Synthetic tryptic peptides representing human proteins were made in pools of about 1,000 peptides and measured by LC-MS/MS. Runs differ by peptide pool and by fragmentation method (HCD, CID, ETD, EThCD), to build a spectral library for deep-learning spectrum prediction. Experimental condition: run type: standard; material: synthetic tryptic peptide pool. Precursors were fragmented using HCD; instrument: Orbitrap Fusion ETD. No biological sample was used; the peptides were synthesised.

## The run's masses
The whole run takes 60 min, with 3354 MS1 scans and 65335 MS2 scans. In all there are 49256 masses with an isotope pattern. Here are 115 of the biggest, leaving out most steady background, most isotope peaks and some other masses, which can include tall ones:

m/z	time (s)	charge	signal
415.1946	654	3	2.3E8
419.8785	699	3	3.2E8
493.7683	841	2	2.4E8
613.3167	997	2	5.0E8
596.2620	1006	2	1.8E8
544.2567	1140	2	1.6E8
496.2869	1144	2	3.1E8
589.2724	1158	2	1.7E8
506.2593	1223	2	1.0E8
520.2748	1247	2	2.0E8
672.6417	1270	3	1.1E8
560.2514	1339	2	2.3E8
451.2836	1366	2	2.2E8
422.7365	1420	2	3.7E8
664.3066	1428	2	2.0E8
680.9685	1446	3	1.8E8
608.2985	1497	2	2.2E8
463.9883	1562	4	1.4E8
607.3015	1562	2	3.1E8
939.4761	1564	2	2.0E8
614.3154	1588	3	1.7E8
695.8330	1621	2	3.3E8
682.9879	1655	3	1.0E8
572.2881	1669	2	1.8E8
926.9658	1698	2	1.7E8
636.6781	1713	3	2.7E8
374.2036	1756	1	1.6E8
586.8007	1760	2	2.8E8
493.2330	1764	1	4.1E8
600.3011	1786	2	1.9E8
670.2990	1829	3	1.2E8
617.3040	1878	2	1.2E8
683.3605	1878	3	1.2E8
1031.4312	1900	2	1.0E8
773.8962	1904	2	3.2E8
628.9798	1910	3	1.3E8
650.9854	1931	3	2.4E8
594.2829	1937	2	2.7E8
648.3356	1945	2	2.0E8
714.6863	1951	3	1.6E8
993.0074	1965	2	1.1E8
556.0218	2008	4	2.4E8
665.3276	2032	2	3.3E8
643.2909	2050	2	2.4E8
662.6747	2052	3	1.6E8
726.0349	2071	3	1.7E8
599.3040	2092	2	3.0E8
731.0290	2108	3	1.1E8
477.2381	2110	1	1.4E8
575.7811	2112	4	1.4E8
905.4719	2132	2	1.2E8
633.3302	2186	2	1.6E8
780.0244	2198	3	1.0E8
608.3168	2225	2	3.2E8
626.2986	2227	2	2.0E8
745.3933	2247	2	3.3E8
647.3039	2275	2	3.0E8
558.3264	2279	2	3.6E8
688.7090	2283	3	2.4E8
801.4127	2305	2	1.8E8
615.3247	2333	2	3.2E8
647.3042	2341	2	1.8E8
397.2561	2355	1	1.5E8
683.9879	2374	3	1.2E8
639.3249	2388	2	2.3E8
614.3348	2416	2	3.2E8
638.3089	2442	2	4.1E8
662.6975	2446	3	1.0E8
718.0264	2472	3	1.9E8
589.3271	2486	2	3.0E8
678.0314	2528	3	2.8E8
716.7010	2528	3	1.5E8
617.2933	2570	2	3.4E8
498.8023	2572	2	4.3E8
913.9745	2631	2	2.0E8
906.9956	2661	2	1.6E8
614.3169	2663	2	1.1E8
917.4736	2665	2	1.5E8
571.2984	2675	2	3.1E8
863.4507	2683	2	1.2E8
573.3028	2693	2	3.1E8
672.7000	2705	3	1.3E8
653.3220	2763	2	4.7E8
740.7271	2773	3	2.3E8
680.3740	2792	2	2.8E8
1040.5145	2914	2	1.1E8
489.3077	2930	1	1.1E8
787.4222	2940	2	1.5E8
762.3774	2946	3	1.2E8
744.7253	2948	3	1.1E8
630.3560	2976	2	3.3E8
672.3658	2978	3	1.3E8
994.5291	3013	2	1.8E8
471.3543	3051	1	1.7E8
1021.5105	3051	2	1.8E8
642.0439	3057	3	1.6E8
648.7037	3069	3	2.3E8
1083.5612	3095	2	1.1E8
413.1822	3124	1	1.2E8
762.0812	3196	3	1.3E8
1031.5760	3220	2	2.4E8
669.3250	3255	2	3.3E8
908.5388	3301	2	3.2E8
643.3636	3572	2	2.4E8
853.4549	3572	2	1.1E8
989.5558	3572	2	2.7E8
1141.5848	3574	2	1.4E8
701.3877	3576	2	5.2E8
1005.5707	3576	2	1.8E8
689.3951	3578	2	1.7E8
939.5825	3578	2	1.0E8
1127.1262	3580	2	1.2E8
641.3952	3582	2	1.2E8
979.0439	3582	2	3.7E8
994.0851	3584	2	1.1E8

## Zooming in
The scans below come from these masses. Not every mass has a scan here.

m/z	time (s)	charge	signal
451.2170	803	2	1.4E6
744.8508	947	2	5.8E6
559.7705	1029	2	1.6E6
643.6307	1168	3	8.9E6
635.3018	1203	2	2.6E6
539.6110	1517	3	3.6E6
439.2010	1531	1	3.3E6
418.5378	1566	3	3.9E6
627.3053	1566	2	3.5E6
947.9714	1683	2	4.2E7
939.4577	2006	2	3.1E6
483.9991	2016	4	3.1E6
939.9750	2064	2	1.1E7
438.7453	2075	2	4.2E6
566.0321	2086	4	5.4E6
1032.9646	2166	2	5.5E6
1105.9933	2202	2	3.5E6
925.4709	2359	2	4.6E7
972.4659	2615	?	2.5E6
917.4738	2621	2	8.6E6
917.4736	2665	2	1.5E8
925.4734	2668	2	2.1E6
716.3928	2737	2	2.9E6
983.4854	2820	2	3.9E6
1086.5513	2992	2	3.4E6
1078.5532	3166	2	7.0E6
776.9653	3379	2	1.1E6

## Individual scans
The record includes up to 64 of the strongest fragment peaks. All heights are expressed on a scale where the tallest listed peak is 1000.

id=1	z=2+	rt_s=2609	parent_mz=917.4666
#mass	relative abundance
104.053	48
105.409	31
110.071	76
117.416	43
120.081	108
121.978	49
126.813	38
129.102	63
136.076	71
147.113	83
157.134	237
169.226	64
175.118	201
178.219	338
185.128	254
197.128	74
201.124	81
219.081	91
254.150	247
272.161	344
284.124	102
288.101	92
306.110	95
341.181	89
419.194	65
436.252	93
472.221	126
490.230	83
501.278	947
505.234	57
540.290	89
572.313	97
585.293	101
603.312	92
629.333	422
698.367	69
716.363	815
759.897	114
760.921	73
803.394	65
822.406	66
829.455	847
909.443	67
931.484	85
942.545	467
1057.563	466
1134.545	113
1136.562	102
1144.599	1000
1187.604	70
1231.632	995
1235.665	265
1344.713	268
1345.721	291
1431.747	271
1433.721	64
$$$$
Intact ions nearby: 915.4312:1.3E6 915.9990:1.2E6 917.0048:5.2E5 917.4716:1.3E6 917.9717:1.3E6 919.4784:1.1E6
Sequence: ALSMSLSSDILSGAPTAGR (90%)
Fragment annotation: 1144.599 -> y_12; 1231.632 -> y_13; 501.278 -> y_5; 829.455 -> y_9; 716.363 -> y_8; 942.545 -> y_10; 1057.563 -> y_11; 629.333 -> y_7; 272.161 -> b_3; 1345.721 -> y_14 isotope; 1431.747 -> y_15; 1344.713 -> y_14; 185.128 -> b_2; 254.150 -> b_3-H2O; 157.134 -> a_2; 175.118 -> y_1; 472.221 -> b_5-H2O; 585.293 -> b_6-H2O; 572.313 -> y_6; 306.110 -> int SMS; 603.312 -> b_6; 288.101 -> int SMS-H2O; 219.081 -> int SM; 341.181 -> int APTA; 490.230 -> b_5; 201.124 -> int LS; 1187.604 -> b_12-H2O; 698.367 -> y_8-H2O; 419.194 -> int LSMS; 104.053 -> imm M

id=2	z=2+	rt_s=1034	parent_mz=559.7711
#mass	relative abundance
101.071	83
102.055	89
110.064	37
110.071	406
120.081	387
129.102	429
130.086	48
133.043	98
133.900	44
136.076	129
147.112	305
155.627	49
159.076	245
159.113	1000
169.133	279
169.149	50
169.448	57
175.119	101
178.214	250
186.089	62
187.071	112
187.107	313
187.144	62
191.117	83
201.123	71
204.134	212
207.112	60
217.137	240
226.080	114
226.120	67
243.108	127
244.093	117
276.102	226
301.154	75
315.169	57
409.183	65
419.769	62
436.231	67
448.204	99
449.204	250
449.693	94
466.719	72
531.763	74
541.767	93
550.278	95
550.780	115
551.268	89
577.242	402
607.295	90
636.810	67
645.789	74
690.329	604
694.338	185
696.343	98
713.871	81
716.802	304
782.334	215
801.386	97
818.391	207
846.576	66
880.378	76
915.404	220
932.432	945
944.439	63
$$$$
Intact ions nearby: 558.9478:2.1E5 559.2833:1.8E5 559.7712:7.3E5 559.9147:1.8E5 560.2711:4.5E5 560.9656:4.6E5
Sequence: SVNQLEEDGK (99%)
Fragment annotation: 159.113 -> a_2; 932.432 -> y_8; 690.329 -> y_6; 129.102 -> y_1-H2O; 577.242 -> y_5; 187.107 -> b_2; 147.112 -> y_1; 915.404 -> b_8; 204.134 -> y_2; 818.391 -> y_7; 243.108 -> int NQ; 448.204 -> y_4; 102.055 -> imm E; 101.071 -> imm Q; 301.154 -> b_3; 466.719 -> y_8^2; 130.086 -> y_1-NH3

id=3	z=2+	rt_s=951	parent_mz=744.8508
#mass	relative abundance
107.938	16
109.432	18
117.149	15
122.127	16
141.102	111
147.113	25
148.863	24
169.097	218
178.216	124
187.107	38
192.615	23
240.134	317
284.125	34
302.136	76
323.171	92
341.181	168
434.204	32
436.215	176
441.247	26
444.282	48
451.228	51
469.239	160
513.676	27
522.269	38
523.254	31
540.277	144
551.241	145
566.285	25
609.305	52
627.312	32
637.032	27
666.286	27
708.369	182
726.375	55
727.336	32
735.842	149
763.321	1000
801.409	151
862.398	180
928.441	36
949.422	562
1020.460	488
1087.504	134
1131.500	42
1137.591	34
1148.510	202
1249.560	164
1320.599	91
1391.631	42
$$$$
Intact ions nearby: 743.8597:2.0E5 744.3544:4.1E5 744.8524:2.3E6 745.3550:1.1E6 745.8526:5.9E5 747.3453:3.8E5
Sequence: PAATQASVPDDSSSR (99%)
Fragment annotation: 763.321 -> y_7; 949.422 -> y_9; 1020.460 -> y_10; 240.134 -> b_3; 169.097 -> b_2; 1148.510 -> y_11; 708.369 -> b_8-H2O; 862.398 -> y_8; 436.215 -> y_4; 341.181 -> b_4; 1249.560 -> y_12; 469.239 -> b_5; 735.842 -> precursor-H2O^2; 551.241 -> y_5; 540.277 -> b_6; 141.102 -> a_2; 323.171 -> b_4-H2O; 1320.599 -> y_13; 726.375 -> b_8; 609.305 -> b_7-H2O; 451.228 -> b_5-H2O; 1131.500 -> y_11-NH3; 1391.631 -> y_14; 187.107 -> int SV; 522.269 -> b_6-H2O; 627.312 -> b_7; 523.254 -> b_6-NH3; 441.247 -> a_5

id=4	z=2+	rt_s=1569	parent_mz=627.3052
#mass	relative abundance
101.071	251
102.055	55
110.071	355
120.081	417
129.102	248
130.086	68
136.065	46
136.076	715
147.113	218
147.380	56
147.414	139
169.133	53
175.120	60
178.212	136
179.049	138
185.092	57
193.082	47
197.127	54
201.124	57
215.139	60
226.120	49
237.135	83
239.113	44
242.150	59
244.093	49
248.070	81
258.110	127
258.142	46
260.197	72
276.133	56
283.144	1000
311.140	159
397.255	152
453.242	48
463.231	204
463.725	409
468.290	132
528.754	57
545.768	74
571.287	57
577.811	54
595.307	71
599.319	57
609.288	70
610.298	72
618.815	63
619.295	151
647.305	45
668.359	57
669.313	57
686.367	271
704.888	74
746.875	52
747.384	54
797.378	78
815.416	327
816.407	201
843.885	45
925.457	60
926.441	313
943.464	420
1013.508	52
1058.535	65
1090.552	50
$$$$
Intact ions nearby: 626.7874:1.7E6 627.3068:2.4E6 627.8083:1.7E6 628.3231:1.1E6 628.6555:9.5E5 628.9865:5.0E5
Sequence: YFQESMAHLK (99%)
Fragment annotation: 283.144 -> a_2; 136.076 -> imm Y; 943.464 -> y_8; 120.081 -> imm F; 463.725 -> y_8-NH3^2; 110.071 -> imm H; 815.416 -> y_7; 926.441 -> y_8-NH3; 686.367 -> y_6; 101.071 -> imm Q; 129.102 -> y_1-H2O; 147.113 -> y_1; 463.231 -> y_8-H2O^2; 816.407 -> y_7 isotope; 311.140 -> b_2; 397.255 -> y_3; 468.290 -> y_4; 258.110 -> int QE; 545.768 -> y_9^2; 260.197 -> y_2; 130.086 -> y_1-NH3; 925.457 -> y_8-H2O; 668.359 -> y_6-H2O; 599.319 -> y_5; 276.133 -> int FQ; 102.055 -> imm E; 1090.552 -> y_9

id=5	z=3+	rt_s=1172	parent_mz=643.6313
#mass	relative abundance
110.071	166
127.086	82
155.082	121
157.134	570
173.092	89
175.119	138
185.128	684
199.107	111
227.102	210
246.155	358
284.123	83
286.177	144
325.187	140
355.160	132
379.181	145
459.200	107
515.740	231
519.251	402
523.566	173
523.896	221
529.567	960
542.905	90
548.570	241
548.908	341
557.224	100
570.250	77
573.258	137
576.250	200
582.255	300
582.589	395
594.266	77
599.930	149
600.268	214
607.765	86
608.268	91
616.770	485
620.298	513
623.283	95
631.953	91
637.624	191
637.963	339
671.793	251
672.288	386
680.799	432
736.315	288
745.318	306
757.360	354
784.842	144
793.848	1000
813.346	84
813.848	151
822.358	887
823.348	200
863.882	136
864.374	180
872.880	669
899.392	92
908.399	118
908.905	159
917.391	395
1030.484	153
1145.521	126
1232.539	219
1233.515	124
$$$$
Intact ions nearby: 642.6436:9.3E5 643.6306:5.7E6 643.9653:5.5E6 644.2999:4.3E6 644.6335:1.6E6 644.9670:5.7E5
Sequence: LATGPEQSDIC(+57.02)HTGSEAR (99%)
Fragment annotation: 793.848 -> y_14^2; 822.358 -> y_15^2; 185.128 -> b_2; 872.880 -> y_16^2; 157.134 -> a_2; 620.298 -> y_6; 616.770 -> y_11^2; 680.799 -> y_12^2; 519.251 -> y_5; 582.589 -> y_16^3 isotope; 917.391 -> y_8; 672.288 -> y_12-NH3^2; 246.155 -> y_2; 757.360 -> y_7; 548.908 -> y_15^3 isotope; 637.963 -> precursor-NH3^3; 745.318 -> y_13^2; 582.255 -> y_16^3; 736.315 -> y_13-H2O^2; 671.793 -> y_12-H2O^2; 548.570 -> y_15^3; 515.740 -> y_9^2; 1232.539 -> y_11; 227.102 -> int PE; 637.624 -> precursor-H2O^3; 864.374 -> y_16-NH3^2; 110.071 -> imm H; 908.905 -> y_17^2 isotope; 1030.484 -> y_9; 813.848 -> y_15-NH3^2; 379.181 -> y_7^2; 286.177 -> b_3; 784.842 -> y_14-H2O^2; 325.187 -> b_4-H2O; 175.119 -> y_1; 573.258 -> y_10^2; 863.882 -> y_16-H2O^2; 355.160 -> int PEQ; 155.082 -> int GP; 908.399 -> y_17^2; 199.107 -> int PE-CO; 459.200 -> y_8^2; 557.224 -> int PEQSD; 608.268 -> y_11-H2O^2 isotope; 173.092 -> int AT; 607.765 -> y_11-H2O^2; 813.346 -> y_15-H2O^2; 284.123 -> int GPE; 127.086 -> int GP-CO

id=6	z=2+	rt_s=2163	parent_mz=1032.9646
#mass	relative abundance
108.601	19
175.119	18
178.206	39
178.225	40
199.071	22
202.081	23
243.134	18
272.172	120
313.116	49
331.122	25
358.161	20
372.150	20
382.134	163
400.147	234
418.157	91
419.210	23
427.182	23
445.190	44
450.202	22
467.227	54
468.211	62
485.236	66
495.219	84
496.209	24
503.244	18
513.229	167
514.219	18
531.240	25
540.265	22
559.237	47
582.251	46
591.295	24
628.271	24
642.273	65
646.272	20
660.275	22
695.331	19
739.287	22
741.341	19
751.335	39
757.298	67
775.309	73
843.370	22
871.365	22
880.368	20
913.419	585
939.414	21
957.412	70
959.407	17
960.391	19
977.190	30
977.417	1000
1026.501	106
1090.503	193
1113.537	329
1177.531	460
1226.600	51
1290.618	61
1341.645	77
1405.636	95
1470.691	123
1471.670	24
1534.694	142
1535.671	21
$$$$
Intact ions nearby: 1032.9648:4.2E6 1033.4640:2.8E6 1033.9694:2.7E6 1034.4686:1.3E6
Sequence: SENSIEDISLPEC(+57.02)TAM(+15.99)PR (99%)
Fragment annotation: 977.417 -> y_8; 913.419 -> y_8-CH4SO; 1177.531 -> y_10; 1113.537 -> y_10-CH4SO; 400.147 -> b_4-H2O; 1090.503 -> y_9; 513.229 -> b_5-H2O; 1534.694 -> y_13; 1470.691 -> y_13-CH4SO; 272.172 -> y_2; 1026.501 -> y_9-CH4SO; 1405.636 -> y_12; 418.157 -> b_4; 1341.645 -> y_12-CH4SO; 775.309 -> b_7; 957.412 -> b_9-H2O; 757.298 -> b_7-H2O; 642.273 -> b_6-H2O; 1290.618 -> y_11; 313.116 -> b_3-H2O; 445.190 -> int SIED; 751.335 -> y_6; 531.240 -> b_5; 331.122 -> b_3; 591.295 -> y_5; 1471.670 -> y_13-CH4SO isotope; 419.210 -> y_3; 202.081 -> int NS; 199.071 -> b_2-H2O; 871.365 -> b_8-NH3; 660.275 -> b_6; 358.161 -> int IED; 880.368 -> y_7; 960.391 -> y_8-NH3; 243.134 -> int IE; 175.119 -> y_1; 503.244 -> a_5; 514.219 -> b_5-NH3; 959.407 -> y_8-H2O

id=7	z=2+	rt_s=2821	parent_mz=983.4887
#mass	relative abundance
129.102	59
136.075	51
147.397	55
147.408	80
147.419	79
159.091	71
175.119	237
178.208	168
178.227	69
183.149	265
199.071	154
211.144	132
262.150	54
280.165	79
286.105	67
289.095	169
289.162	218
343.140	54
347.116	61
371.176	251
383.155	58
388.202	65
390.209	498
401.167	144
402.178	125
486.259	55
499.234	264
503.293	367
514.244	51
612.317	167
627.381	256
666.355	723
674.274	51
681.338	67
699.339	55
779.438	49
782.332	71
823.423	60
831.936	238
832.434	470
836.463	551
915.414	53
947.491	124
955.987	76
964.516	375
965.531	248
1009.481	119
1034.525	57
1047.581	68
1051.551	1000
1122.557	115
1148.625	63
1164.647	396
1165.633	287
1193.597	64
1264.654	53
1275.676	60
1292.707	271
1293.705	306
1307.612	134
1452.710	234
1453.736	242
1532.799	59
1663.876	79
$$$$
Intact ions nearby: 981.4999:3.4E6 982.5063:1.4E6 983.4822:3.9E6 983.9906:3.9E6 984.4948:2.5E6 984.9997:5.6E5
Sequence: SDTPLC(+57.02)QLSQGIYLTNR (99%)
Fragment annotation: 1051.551 -> y_9; 666.355 -> y_5; 836.463 -> y_7; 390.209 -> y_3; 832.434 -> y_14^2 isotope; 1164.647 -> y_10; 964.516 -> y_8; 503.293 -> y_4; 1293.705 -> y_11 isotope; 1165.633 -> y_10 isotope; 1292.707 -> y_11; 183.149 -> int PL-CO; 499.234 -> int PLC(+57.02)Q; 371.176 -> int PLC(+57.02); 965.531 -> y_8 isotope; 1453.736 -> y_12 isotope; 831.936 -> y_14^2; 175.119 -> y_1; 1452.710 -> y_12; 289.162 -> y_2; 289.095 -> int C(+57.02)Q; 612.317 -> int PLC(+57.02)QL; 401.167 -> b_4; 211.144 -> int PL; 402.178 -> int LC(+57.02)Q; 947.491 -> y_8-NH3; 286.105 -> b_3-H2O; 1275.676 -> y_11-NH3; 823.423 -> y_14-NH3^2; 383.155 -> b_4-H2O; 1034.525 -> y_9-NH3; 486.259 -> y_4-NH3; 699.339 -> int PLC(+57.02)QLS; 915.414 -> b_8; 674.274 -> b_6; 136.075 -> imm Y; 514.244 -> b_5; 779.438 -> y_6

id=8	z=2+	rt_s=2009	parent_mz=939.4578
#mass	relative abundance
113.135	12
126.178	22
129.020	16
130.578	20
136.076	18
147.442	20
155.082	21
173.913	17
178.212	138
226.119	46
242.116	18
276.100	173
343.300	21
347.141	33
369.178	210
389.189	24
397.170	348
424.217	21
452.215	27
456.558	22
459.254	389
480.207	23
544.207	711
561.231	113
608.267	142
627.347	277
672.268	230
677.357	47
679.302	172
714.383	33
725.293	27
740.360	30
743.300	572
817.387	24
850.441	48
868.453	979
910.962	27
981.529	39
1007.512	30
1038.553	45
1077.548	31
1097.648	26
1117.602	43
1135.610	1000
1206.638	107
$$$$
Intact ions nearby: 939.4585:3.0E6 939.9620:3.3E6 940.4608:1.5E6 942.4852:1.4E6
Sequence: (-17.03)-QGDLM(+15.99)QAPGLPGSPAPQSK (99%)
Fragment annotation: 1135.610 -> y_12; 868.453 -> y_9; 544.207 -> b_5; 743.300 -> b_7; 459.254 -> y_4; 397.170 -> b_4; 627.347 -> y_6; 672.268 -> b_6; 369.178 -> a_4; 276.100 -> int M(+15.99)Q; 679.302 -> b_7-CH4SO; 608.267 -> b_6-CH4SO; 1206.638 -> y_13; 850.441 -> y_9-H2O; 226.119 -> int PQ; 1038.553 -> y_11; 1117.602 -> y_12-H2O; 981.529 -> y_10; 714.383 -> y_7; 347.141 -> int M(+15.99)QA; 725.293 -> b_7-H2O; 389.189 -> int LM(+15.99)Q; 480.207 -> b_5-CH4SO; 155.082 -> int PG; 242.116 -> int PGS

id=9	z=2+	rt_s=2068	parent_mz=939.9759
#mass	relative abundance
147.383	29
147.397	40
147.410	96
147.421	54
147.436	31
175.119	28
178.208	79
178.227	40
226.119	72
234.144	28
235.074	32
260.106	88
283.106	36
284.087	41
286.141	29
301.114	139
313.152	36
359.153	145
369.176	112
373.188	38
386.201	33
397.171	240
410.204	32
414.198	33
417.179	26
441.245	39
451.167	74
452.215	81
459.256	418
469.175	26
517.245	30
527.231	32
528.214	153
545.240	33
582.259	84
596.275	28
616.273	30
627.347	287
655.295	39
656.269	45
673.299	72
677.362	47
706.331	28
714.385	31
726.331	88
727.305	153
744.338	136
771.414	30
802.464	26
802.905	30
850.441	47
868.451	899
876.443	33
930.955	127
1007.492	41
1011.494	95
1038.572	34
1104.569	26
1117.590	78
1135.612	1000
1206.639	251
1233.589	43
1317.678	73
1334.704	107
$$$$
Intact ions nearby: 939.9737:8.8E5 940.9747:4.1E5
Compared with scan 8, this peptide measures about 1.04 Da heavier. The peaks in common include scan 8's y_4, y_6, y_7, y_9, y_11, y_12 and y_13. Shifted by that mass: scan 8's b_5 to 545.240, b_6 to 673.299, b_7 to 744.338.
Sequence: QGDLMQAPGLPGSPAPQSK (99%)
Fragment annotation: 1135.612 -> y_12; 868.451 -> y_9; 459.256 -> y_4; 627.347 -> y_6; 1206.639 -> y_13; 397.171 -> b_4-NH3; 528.214 -> b_5-NH3; 727.305 -> b_7-NH3; 301.114 -> b_3; 744.338 -> b_7; 930.955 -> precursor-H2O^2; 1334.704 -> y_14; 1011.494 -> b_10; 260.106 -> int MQ; 726.331 -> b_7-H2O; 1117.590 -> y_12-H2O; 1317.678 -> y_14-NH3; 226.119 -> int PQ; 673.299 -> b_6; 850.441 -> y_9-H2O; 656.269 -> b_6-NH3; 284.087 -> b_3-NH3; 441.245 -> y_4-H2O; 655.295 -> b_6-H2O; 373.188 -> int LMQ; 313.152 -> int PQS; 283.106 -> b_3-H2O; 1038.572 -> y_11; 545.240 -> b_5; 414.198 -> b_4; 386.201 -> a_4; 527.231 -> b_5-H2O; 410.204 -> int PGSPA; 714.385 -> y_7; 517.245 -> a_5; 771.414 -> y_8; 286.141 -> int GDL; 234.144 -> y_2; 417.179 -> int GDLM

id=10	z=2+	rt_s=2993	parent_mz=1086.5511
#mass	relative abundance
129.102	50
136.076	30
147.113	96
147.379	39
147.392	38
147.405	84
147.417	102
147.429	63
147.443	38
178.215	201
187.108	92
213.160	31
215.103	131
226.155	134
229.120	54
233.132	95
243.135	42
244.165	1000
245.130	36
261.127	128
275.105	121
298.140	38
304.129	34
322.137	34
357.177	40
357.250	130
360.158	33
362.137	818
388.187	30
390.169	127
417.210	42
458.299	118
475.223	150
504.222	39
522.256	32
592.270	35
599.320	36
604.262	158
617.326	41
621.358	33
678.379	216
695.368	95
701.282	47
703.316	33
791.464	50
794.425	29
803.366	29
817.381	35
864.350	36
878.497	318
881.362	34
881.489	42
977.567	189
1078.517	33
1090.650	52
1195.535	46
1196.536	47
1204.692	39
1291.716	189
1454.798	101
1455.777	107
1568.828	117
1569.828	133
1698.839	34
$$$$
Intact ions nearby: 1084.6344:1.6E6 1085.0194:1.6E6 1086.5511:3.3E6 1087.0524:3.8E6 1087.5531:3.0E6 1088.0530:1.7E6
Sequence: DVM(+15.99)LENYSNLVSLGYTIPK (99%)
Fragment annotation: 244.165 -> y_2; 362.137 -> b_3; 878.497 -> y_8; 678.379 -> y_6; 977.567 -> y_9; 1291.716 -> y_12; 604.262 -> b_5; 475.223 -> b_4; 226.155 -> y_2-H2O; 1569.828 -> y_14 isotope; 215.103 -> b_2; 357.250 -> y_3; 261.127 -> int M(+15.99)L; 390.169 -> int M(+15.99)LE; 458.299 -> y_4; 1568.828 -> y_14; 1454.798 -> y_13; 147.113 -> y_1; 233.132 -> int M(+15.99)L-CO; 187.108 -> a_2; 1090.650 -> y_10; 791.464 -> y_7; 129.102 -> y_1-H2O; 701.282 -> b_6-NH3; 1196.536 -> b_10 isotope; 1195.535 -> b_10; 243.135 -> int LE; 357.177 -> int LEN; 1204.692 -> y_11; 298.140 -> b_3-CH4SO; 864.350 -> b_7-NH3; 817.381 -> b_7-CH4SO; 881.362 -> b_7; 322.137 -> int GYT; 304.129 -> int GYT-H2O; 621.358 -> y_5; 213.160 -> int LV; 136.076 -> imm Y

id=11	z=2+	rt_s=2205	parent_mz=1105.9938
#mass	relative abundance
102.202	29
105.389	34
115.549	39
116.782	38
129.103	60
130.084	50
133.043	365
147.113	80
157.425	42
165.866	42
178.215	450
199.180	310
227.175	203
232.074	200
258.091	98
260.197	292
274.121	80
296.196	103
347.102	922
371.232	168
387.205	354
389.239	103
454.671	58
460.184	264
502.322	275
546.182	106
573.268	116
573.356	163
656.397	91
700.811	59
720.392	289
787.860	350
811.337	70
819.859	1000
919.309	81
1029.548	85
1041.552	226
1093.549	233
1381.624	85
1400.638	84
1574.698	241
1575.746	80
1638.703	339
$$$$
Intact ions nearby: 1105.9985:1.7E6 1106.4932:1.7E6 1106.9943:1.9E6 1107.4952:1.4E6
Sequence: LC(+57.02)ADPC(+57.02)C(+57.02)QIC(+57.02)NVM(+15.99)ALEIK (99%)
Fragment annotation: 347.102 -> int C(+57.02)AD; 133.043 -> imm C(cam); 260.197 -> y_2; 720.392 -> y_6; 502.322 -> y_4; 460.184 -> b_4; 1093.549 -> y_9; 371.232 -> y_3-H2O; 573.356 -> y_5; 546.182 -> int PC(+57.02)C(+57.02)Q; 389.239 -> y_3; 656.397 -> y_6-CH4SO; 1029.548 -> y_9-CH4SO; 147.113 -> y_1; 274.121 -> b_2; 129.103 -> y_1-H2O; 130.084 -> y_1-NH3

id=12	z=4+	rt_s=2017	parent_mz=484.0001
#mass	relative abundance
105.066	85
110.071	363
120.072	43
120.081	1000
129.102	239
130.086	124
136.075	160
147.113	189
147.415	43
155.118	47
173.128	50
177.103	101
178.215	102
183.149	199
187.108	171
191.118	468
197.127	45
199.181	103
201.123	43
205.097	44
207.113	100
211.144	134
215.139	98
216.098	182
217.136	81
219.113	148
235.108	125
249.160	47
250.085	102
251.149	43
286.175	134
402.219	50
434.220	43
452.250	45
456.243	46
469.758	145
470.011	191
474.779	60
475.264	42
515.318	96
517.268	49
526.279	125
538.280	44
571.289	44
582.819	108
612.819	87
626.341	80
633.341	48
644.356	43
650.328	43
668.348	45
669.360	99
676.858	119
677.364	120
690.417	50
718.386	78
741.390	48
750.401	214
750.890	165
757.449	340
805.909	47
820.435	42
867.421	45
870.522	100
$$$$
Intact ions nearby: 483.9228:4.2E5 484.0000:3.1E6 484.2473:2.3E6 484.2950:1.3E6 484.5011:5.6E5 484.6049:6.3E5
Sequence: AFSQFSTLALHM(+15.99)RIHTG (90%)
Fragment annotation: 120.081 -> imm F; 191.118 -> a_2; 110.071 -> imm H; 750.401 -> y_13^2; 750.890 -> y_13^2 isotope; 219.113 -> b_2; 286.175 -> int TLA; 526.279 -> y_9^2; 677.364 -> y_12^2 isotope; 676.858 -> y_12^2; 582.819 -> y_10^2; 718.386 -> y_13-CH4SO^2; 517.268 -> y_9-H2O^2; 633.341 -> y_11^2; 741.390 -> y_13-H2O^2; 805.909 -> y_14-NH3^2; 668.348 -> y_12-NH3^2; 867.421 -> y_7

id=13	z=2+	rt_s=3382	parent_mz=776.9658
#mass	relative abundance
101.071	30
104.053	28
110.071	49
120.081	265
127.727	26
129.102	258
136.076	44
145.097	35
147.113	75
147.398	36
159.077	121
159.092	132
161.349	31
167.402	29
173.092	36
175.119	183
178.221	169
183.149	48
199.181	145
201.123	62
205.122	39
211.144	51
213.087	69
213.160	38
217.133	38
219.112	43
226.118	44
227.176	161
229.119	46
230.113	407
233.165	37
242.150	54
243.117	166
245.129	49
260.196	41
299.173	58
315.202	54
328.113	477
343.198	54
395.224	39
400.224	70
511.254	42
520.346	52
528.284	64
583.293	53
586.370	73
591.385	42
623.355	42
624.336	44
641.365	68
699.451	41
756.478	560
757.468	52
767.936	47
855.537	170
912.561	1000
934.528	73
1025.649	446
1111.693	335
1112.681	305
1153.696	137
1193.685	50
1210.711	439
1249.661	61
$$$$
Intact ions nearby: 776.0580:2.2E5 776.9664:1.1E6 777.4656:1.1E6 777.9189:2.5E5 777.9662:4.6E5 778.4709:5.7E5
Sequence: TGALGQLGVGLANLLR (99%)
Fragment annotation: 912.561 -> y_9; 756.478 -> y_7; 1025.649 -> y_10; 1210.711 -> y_12; 230.113 -> b_3; 175.119 -> y_1; 855.537 -> y_8; 227.176 -> int LL; 199.181 -> int LL-CO; 1153.696 -> y_11; 159.077 -> b_2; 586.370 -> y_5; 400.224 -> b_5; 641.365 -> b_7; 528.284 -> b_6; 299.173 -> int LGQ; 242.150 -> int QL; 315.202 -> a_4; 343.198 -> b_4; 1193.685 -> y_12-NH3; 624.336 -> b_7-NH3; 511.254 -> b_6-NH3; 623.355 -> b_7-H2O; 699.451 -> y_6; 101.071 -> imm Q

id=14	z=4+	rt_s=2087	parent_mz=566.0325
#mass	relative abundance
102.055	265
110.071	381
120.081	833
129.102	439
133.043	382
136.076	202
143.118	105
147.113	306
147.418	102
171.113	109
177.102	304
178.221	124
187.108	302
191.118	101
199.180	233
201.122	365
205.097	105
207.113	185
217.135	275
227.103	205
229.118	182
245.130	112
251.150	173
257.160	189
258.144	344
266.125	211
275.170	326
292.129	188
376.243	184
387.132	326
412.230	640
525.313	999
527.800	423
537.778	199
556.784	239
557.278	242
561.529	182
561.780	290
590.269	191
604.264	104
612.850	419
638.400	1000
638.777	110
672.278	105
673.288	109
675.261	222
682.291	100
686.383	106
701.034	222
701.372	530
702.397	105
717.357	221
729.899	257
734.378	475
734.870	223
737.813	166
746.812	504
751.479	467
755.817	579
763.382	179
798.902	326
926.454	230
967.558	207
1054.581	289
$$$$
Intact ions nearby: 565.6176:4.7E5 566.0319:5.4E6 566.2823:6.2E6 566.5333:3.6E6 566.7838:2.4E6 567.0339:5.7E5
Sequence: C(+57.02)PEC(+57.02)KQSFGLSSELLLHQK (99%)
Fragment annotation: 638.400 -> y_5; 525.313 -> y_4; 120.081 -> imm F; 412.230 -> y_3; 755.817 -> b_13^2; 701.372 -> y_18^3 isotope; 746.812 -> b_13-H2O^2; 751.479 -> y_6; 129.102 -> y_1-H2O; 527.800 -> y_9^2; 612.850 -> y_11^2; 133.043 -> a_1; 110.071 -> imm H; 201.122 -> int LS; 258.144 -> y_2-NH3; 387.132 -> b_3; 275.170 -> y_2; 147.113 -> y_1; 177.102 -> int FG-CO; 561.780 -> precursor-H2O^4 isotope; 1054.581 -> y_9; 102.055 -> imm E; 729.899 -> y_13^2; 701.034 -> y_18^3; 675.261 -> b_5; 266.125 -> int HQ; 967.558 -> y_8; 227.103 -> int PE; 257.160 -> y_2-H2O; 292.129 -> int SFG; 376.243 -> y_6^2; 561.529 -> precursor-H2O^4; 251.150 -> int LH; 638.777 -> b_11-H2O^2; 171.113 -> int GL; 686.383 -> y_12^2; 143.118 -> int GL-CO; 205.097 -> int FG; 604.264 -> b_10^2; 682.291 -> b_12-H2O^2

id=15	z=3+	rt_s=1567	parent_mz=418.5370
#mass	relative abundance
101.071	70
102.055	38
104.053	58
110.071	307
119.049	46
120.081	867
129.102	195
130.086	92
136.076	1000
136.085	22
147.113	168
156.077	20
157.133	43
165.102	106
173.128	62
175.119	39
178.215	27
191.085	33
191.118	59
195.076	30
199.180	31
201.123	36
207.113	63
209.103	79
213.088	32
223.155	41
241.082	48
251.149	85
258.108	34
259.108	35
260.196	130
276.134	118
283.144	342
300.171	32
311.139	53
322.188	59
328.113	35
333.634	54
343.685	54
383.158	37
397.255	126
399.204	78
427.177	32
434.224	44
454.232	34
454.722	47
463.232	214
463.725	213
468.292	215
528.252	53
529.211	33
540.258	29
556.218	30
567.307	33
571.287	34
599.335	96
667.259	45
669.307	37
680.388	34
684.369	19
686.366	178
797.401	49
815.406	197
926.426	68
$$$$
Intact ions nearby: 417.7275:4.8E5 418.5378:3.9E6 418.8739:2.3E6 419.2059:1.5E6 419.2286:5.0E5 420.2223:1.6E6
The same neutral mass as scan 4, at another charge and at about the same time. Shared peaks include that scan's b_2, y_1, y_2, y_3, y_4, y_6 and y_7.
Sequence: YFQESMAHLK (99%)
Fragment annotation: 136.076 -> imm Y; 120.081 -> imm F; 283.144 -> a_2; 110.071 -> imm H; 468.292 -> y_4; 463.232 -> y_8-H2O^2; 463.725 -> y_8-NH3^2; 815.406 -> y_7; 129.102 -> y_1-H2O; 686.366 -> y_6; 147.113 -> y_1; 260.196 -> y_2; 397.255 -> y_3; 276.134 -> int FQ; 599.335 -> y_5; 130.086 -> y_1-NH3; 251.149 -> int HL; 209.103 -> int AH; 399.204 -> y_7-H2O^2; 101.071 -> imm Q; 322.188 -> int AHL; 104.053 -> imm M; 343.685 -> y_6^2; 311.139 -> b_2; 797.401 -> y_7-H2O; 223.155 -> int HL-CO; 102.055 -> imm E; 258.108 -> int QE; 427.177 -> int SMAH; 300.171 -> y_5^2

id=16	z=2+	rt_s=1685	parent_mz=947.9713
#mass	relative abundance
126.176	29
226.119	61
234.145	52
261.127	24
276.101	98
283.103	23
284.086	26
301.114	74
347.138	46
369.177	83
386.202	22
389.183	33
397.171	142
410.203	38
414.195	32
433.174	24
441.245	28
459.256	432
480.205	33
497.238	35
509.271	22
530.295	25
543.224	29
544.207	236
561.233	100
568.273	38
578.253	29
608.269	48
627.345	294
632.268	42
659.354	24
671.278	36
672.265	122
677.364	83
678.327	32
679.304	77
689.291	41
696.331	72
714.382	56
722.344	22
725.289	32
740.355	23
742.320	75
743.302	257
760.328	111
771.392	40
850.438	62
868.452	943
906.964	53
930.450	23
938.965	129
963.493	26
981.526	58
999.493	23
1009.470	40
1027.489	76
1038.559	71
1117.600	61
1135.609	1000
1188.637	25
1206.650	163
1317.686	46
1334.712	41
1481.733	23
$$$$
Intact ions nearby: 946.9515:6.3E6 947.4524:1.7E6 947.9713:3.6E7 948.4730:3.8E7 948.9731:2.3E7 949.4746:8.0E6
Relative to scan 9, this peptide measures about 15.99 Da heavier. Recurring here: scan 9's y_4, y_6, y_7, y_9, y_11, y_12, y_13 and y_14. Shifted by that mass: scan 9's b_5 to 561.233, b_6 to 689.291, b_7 to 760.328, b_10 to 1027.489.
Sequence: QGDLM(+15.99)QAPGLPGSPAPQSK (99%)
Fragment annotation: 1135.609 -> y_12; 868.452 -> y_9; 459.256 -> y_4; 627.345 -> y_6; 743.302 -> b_7-NH3; 544.207 -> b_5-NH3; 1206.650 -> y_13; 397.171 -> b_4-NH3; 938.965 -> precursor-H2O^2; 672.265 -> b_6-NH3; 760.328 -> b_7; 561.233 -> b_5; 276.101 -> int M(+15.99)Q; 1027.489 -> b_10; 742.320 -> b_7-H2O; 301.114 -> b_3; 696.331 -> b_7-CH4SO; 1038.559 -> y_11; 850.438 -> y_9-H2O; 226.119 -> int PQ; 1117.600 -> y_12-H2O; 981.526 -> y_10; 714.382 -> y_7; 234.145 -> y_2; 1317.686 -> y_14-NH3; 347.138 -> int M(+15.99)QA; 689.291 -> b_6; 1334.712 -> y_14; 1009.470 -> b_10-H2O; 771.392 -> y_8; 410.203 -> int PGSPA; 671.278 -> b_6-H2O; 497.238 -> b_5-CH4SO; 389.183 -> int LM(+15.99)Q; 414.195 -> b_4; 543.224 -> b_5-H2O; 441.245 -> y_4-H2O; 963.493 -> b_10-CH4SO; 284.086 -> b_3-NH3; 1188.637 -> y_13-H2O; 530.295 -> y_5; 261.127 -> int LM(+15.99); 433.174 -> int GDLM(+15.99); 283.103 -> b_3-H2O; 999.493 -> a_10; 1481.733 -> y_15; 386.202 -> a_4; 509.271 -> int PGLPGS

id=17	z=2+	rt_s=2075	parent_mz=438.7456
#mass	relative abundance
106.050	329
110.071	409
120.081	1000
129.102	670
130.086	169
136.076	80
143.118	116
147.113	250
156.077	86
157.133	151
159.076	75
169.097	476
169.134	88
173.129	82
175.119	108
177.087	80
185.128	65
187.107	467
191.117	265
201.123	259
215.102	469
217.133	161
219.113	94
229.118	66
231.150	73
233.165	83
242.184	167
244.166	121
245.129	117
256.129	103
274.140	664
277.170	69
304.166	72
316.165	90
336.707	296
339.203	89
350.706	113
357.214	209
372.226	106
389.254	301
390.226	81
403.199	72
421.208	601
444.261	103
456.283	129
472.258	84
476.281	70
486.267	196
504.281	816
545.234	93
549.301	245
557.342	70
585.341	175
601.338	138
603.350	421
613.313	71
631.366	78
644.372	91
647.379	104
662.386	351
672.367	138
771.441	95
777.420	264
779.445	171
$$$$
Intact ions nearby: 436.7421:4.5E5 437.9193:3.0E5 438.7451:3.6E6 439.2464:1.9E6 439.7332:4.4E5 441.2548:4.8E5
Sequence: VDLKFPAS (99%)
Fragment annotation: 120.081 -> imm F; 504.281 -> int DLKF; 274.140 -> y_3; 421.208 -> y_4; 169.097 -> int PA; 215.102 -> b_2; 187.107 -> a_2; 603.350 -> b_5; 662.386 -> y_6; 106.050 -> y_1; 389.254 -> int LKF; 777.420 -> y_7; 201.123 -> int DL-CO; 549.301 -> y_5; 357.214 -> int DLK; 585.341 -> b_5-H2O; 242.184 -> int LK; 217.133 -> int FP-CO; 456.283 -> b_4; 245.129 -> int FP; 350.706 -> b_6^2; 256.129 -> y_3-H2O; 444.261 -> int KFPA; 771.441 -> b_7; 644.372 -> y_6-H2O; 316.165 -> int FPA; 177.087 -> y_2; 159.076 -> y_2-H2O; 403.199 -> y_4-H2O; 229.118 -> int DL

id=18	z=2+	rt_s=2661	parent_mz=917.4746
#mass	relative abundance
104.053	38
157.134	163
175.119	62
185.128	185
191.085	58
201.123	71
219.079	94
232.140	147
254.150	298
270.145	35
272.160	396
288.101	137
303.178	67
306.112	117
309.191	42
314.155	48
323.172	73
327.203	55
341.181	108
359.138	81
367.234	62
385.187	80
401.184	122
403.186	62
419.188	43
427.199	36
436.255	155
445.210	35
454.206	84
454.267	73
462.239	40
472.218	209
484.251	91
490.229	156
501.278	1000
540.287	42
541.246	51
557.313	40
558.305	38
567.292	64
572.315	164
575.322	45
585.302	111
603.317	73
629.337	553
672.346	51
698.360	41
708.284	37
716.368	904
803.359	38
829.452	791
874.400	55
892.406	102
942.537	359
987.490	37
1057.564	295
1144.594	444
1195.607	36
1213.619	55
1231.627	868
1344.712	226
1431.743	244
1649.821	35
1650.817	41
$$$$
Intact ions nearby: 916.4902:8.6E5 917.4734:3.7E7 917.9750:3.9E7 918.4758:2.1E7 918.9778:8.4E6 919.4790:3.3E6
Same precursor as scan 1. Shared peaks include scan 1's y_8, y_9, y_10, y_11, y_12, y_13, y_14 and y_15.
Sequence: ALSMSLSSDILSGAPTAGR (99%)
Fragment annotation: 501.278 -> y_5; 716.368 -> y_8; 1231.627 -> y_13; 829.452 -> y_9; 629.337 -> y_7; 1144.594 -> y_12; 272.160 -> b_3; 942.537 -> y_10; 254.150 -> b_3-H2O; 1057.564 -> y_11; 1431.743 -> y_15; 1344.712 -> y_14; 472.218 -> b_5-H2O; 185.128 -> b_2; 572.315 -> y_6; 157.134 -> a_2; 490.229 -> b_5; 232.140 -> y_2; 288.101 -> int SMS-H2O; 306.112 -> int SMS; 585.302 -> b_6-H2O; 341.181 -> int APTA; 892.406 -> b_9; 219.079 -> int SM; 484.251 -> y_5-NH3; 385.187 -> b_4-H2O; 603.317 -> b_6; 201.123 -> int LS; 303.178 -> y_3; 175.119 -> y_1; 403.186 -> int LSSD; 191.085 -> int SM-CO; 874.400 -> b_9-H2O; 1213.619 -> y_13-H2O; 575.322 -> a_6; 698.360 -> y_8-H2O; 1650.817 -> y_17 isotope; 462.239 -> a_5; 104.053 -> imm M; 987.490 -> b_10-H2O; 270.145 -> int APT; 1649.821 -> y_17

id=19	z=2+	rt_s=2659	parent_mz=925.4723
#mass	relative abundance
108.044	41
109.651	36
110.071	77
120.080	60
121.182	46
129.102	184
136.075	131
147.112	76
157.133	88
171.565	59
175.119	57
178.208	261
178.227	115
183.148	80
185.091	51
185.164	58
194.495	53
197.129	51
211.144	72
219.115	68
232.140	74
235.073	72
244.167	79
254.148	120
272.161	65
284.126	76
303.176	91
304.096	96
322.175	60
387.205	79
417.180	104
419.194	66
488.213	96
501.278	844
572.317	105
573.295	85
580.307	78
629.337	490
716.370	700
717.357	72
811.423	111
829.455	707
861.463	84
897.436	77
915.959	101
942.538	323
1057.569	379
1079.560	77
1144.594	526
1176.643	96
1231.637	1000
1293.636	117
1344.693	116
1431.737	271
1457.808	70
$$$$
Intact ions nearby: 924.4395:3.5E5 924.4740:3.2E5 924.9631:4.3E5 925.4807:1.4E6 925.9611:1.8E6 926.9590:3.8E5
Relative to scan 18, this peptide measures about 16.00 Da heavier. Recurring here: scan 18's y_7, y_8, y_9, y_10, y_11, y_12, y_13 and y_15.
Sequence: ALSM(+15.99)SLSSDILSGAPTAGR (99%)
Fragment annotation: 1231.637 -> y_13; 501.278 -> y_5; 829.455 -> y_9; 716.370 -> y_8; 1144.594 -> y_12; 629.337 -> y_7; 1057.569 -> y_11; 942.538 -> y_10; 1431.737 -> y_15; 254.148 -> b_3-H2O; 572.317 -> y_6; 488.213 -> b_5-H2O; 303.176 -> y_3; 157.133 -> a_2; 387.205 -> y_4-NH3; 244.167 -> a_3; 232.140 -> y_2; 235.073 -> int SM(+15.99); 419.194 -> b_4; 272.161 -> b_3; 175.119 -> y_1

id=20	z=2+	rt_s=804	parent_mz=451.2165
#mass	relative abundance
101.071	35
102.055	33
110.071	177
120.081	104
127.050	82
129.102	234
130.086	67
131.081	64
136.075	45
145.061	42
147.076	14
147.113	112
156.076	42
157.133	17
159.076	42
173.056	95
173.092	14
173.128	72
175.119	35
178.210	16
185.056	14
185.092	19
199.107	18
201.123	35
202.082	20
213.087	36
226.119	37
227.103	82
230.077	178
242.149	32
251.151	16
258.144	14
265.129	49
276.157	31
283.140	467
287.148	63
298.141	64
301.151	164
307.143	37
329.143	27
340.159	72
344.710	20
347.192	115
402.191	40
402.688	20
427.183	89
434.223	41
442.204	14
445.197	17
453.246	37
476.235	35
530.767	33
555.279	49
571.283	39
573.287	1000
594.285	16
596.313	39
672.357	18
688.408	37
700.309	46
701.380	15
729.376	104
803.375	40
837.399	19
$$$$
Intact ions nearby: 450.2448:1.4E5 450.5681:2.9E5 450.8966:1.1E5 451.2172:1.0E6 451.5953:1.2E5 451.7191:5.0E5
Sequence: GDGVPEAEK (99%)
Fragment annotation: 573.287 -> y_5; 129.102 -> y_1-H2O; 230.077 -> b_3; 301.151 -> a_4; 347.192 -> y_3; 147.113 -> y_1; 729.376 -> y_7; 173.056 -> b_2; 427.183 -> int PEAE; 227.103 -> int PE; 130.086 -> y_1-NH3; 298.141 -> int PEA; 287.148 -> y_5^2; 555.279 -> y_5-H2O; 145.061 -> a_2; 476.235 -> y_4; 102.055 -> imm E; 276.157 -> y_2; 329.143 -> b_4; 202.082 -> a_3; 199.107 -> int PE-CO; 672.357 -> y_6; 258.144 -> y_2-H2O

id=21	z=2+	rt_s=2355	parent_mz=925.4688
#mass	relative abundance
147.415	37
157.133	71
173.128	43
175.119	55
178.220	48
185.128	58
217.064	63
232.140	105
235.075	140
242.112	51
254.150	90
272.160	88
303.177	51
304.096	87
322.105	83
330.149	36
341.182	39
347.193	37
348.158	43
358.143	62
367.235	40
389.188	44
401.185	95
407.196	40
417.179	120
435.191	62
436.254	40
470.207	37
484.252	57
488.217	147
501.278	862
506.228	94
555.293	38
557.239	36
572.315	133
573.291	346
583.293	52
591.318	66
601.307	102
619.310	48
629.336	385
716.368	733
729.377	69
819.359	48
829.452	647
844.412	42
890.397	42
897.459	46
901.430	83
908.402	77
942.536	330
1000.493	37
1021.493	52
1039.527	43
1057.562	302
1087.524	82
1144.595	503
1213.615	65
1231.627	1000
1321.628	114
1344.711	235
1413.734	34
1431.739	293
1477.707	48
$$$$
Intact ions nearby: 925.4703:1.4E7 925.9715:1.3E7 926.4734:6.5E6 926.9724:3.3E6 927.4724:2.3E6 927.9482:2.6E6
The same precursor as scan 19, but 5 min earlier. Shared peaks include scan 19's y_7, y_8, y_9, y_10, y_11, y_12, y_13 and y_15.
Sequence: ALSM(+15.99)SLSSDILSGAPTAGR (99%)
Fragment annotation: 1231.627 -> y_13; 501.278 -> y_5; 716.368 -> y_8; 829.452 -> y_9; 1144.595 -> y_12; 629.336 -> y_7; 942.536 -> y_10; 1057.562 -> y_11; 1431.739 -> y_15; 1344.711 -> y_14; 488.217 -> b_5-H2O; 235.075 -> int SM(+15.99); 572.315 -> y_6; 232.140 -> y_2; 601.307 -> b_6-H2O; 401.185 -> b_4-H2O; 506.228 -> b_5; 254.150 -> b_3-H2O; 272.160 -> b_3; 304.096 -> int SM(+15.99)S-H2O; 322.105 -> int SM(+15.99)S; 908.402 -> b_9; 157.133 -> a_2; 591.318 -> a_6; 1213.615 -> y_13-H2O; 217.064 -> int SM(+15.99)-H2O; 435.191 -> int LSM(+15.99)S; 185.128 -> b_2; 484.252 -> y_5-NH3; 175.119 -> y_1; 1021.493 -> b_10; 303.177 -> y_3; 619.310 -> b_6; 348.158 -> int LSM(+15.99); 890.397 -> b_9-H2O; 341.182 -> int APTA; 555.293 -> y_6-NH3; 330.149 -> int LSM(+15.99)-H2O; 1413.734 -> y_15-H2O
Likely co-fragmented peptide: ATSIGVSFSVGDGVPEAEK [z=2] - 347.193 -> y_3; 573.291 -> y_5; 729.377 -> y_7; 844.412 -> y_8; 901.430 -> y_9; 1000.493 -> y_10; 1087.524 -> y_11; 1321.628 -> y_13; 1477.707 -> y_15

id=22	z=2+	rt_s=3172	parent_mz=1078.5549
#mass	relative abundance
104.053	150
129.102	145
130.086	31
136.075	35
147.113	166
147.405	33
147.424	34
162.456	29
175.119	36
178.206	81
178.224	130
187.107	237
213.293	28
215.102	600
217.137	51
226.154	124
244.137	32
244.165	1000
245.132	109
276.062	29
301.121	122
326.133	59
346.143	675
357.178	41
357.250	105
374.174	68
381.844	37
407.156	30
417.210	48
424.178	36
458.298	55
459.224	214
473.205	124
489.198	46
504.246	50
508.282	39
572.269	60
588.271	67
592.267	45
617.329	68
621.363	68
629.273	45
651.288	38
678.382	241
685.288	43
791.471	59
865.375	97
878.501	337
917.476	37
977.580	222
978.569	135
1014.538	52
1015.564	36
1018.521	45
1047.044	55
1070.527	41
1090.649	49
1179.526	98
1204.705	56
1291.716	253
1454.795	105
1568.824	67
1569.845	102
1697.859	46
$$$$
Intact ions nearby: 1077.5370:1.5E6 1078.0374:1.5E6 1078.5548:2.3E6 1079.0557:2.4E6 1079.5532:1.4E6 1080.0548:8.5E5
Against scan 10, this peptide measures about 15.99 Da lighter. Shared peaks include that scan's y_7, y_8, y_9, y_10, y_11, y_12, y_13 and y_14. Moved by the same mass: scan 10's b_3 to 346.143, b_4 to 459.224, b_5 to 588.271, b_7 to 865.375, b_10 to 1179.526.
Sequence: DVMLENYSNLVSLGYTIPK (99%)
Fragment annotation: 244.165 -> y_2; 346.143 -> b_3; 215.102 -> b_2; 878.501 -> y_8; 1291.716 -> y_12; 678.382 -> y_6; 187.107 -> a_2; 977.580 -> y_9; 459.224 -> b_4; 147.113 -> y_1; 104.053 -> imm M; 129.102 -> y_1-H2O; 978.569 -> y_9 isotope; 226.154 -> y_2-H2O; 245.132 -> int ML; 357.250 -> y_3; 1454.795 -> y_13; 1569.845 -> y_14 isotope; 1179.526 -> b_10; 865.375 -> b_7; 374.174 -> int MLE; 621.363 -> y_5; 588.271 -> b_5; 1568.824 -> y_14; 791.471 -> y_7; 1204.705 -> y_11; 458.298 -> y_4; 217.137 -> int ML-CO; 1090.649 -> y_10; 1697.859 -> y_15; 685.288 -> b_6-NH3; 357.178 -> int LEN; 136.075 -> imm Y; 130.086 -> y_1-NH3; 407.156 -> int ENY

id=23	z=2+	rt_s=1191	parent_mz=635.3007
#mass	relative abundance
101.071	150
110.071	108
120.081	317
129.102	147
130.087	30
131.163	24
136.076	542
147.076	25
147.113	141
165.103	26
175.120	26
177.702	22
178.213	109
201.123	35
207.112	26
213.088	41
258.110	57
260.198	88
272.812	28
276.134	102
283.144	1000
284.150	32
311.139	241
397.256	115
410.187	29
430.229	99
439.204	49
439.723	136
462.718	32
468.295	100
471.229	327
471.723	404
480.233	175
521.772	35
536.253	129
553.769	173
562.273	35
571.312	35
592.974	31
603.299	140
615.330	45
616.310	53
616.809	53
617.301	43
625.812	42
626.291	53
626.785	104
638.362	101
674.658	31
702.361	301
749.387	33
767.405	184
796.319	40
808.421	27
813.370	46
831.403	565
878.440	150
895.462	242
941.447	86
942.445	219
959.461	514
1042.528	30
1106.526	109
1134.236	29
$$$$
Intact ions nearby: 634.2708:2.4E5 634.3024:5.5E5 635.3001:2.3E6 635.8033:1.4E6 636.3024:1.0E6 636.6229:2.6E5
Compared with scan 4, the neutral mass is about 15.99 Da heavier. Shared peaks include that scan's b_2, y_1, y_2, y_3 and y_4. Moved by the same mass, divided by the ion's charge: scan 4's y_6 to 702.361, y_7 to 831.403, y_8 to 959.461, y_9 to 1106.526, y_9^2 to 553.769.
Sequence: YFQESM(+15.99)AHLK (99%)
Fragment annotation: 283.144 -> a_2; 831.403 -> y_7; 136.076 -> imm Y; 959.461 -> y_8; 471.723 -> y_8-NH3^2; 471.229 -> y_8-H2O^2; 120.081 -> imm F; 702.361 -> y_6; 895.462 -> y_8-CH4SO; 311.139 -> b_2; 942.445 -> y_8-NH3; 767.405 -> y_7-CH4SO; 480.233 -> y_8^2; 553.769 -> y_9^2; 101.071 -> imm Q; 129.102 -> y_1-H2O; 147.113 -> y_1; 603.299 -> precursor-CH4SO^2; 397.256 -> y_3; 1106.526 -> y_9; 110.071 -> imm H; 626.785 -> precursor-NH3^2; 276.134 -> int FQ; 638.362 -> y_6-CH4SO; 468.295 -> y_4; 260.198 -> y_2; 941.447 -> y_8-H2O; 258.110 -> int QE; 626.291 -> precursor-H2O^2; 439.204 -> b_3; 615.330 -> y_5; 521.772 -> y_9-CH4SO^2; 284.150 -> a_2 isotope; 1042.528 -> y_9-CH4SO; 130.087 -> y_1-NH3

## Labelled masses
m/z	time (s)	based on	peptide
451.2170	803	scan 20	GDGVPEAEK
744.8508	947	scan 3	PAATQASVPDDSSSR
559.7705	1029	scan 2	SVNQLEEDGK
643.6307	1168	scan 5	LATGPEQSDIC(+57.02)HTGSEAR
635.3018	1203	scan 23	YFQESM(+15.99)AHLK
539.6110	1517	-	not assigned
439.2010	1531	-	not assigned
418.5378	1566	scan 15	YFQESMAHLK
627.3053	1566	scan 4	YFQESMAHLK
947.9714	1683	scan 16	QGDLM(+15.99)QAPGLPGSPAPQSK
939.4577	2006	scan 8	(-17.03)-QGDLM(+15.99)QAPGLPGSPAPQSK
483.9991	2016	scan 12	AFSQFSTLALHM(+15.99)RIHTG
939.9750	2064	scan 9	QGDLMQAPGLPGSPAPQSK
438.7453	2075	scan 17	VDLKFPAS
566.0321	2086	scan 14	C(+57.02)PEC(+57.02)KQSFGLSSELLLHQK
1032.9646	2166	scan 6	SENSIEDISLPEC(+57.02)TAM(+15.99)PR
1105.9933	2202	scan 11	LC(+57.02)ADPC(+57.02)C(+57.02)QIC(+57.02)NVM(+15.99)ALEIK
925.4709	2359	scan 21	ALSM(+15.99)SLSSDILSGAPTAGR
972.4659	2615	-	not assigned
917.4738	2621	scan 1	ALSMSLSSDILSGAPTAGR
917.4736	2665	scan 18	ALSMSLSSDILSGAPTAGR
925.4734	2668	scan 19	ALSM(+15.99)SLSSDILSGAPTAGR
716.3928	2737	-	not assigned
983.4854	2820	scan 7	SDTPLC(+57.02)QLSQGIYLTNR
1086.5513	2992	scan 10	DVM(+15.99)LENYSNLVSLGYTIPK
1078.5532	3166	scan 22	DVMLENYSNLVSLGYTIPK
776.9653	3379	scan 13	TGALGQLGVGLANLLR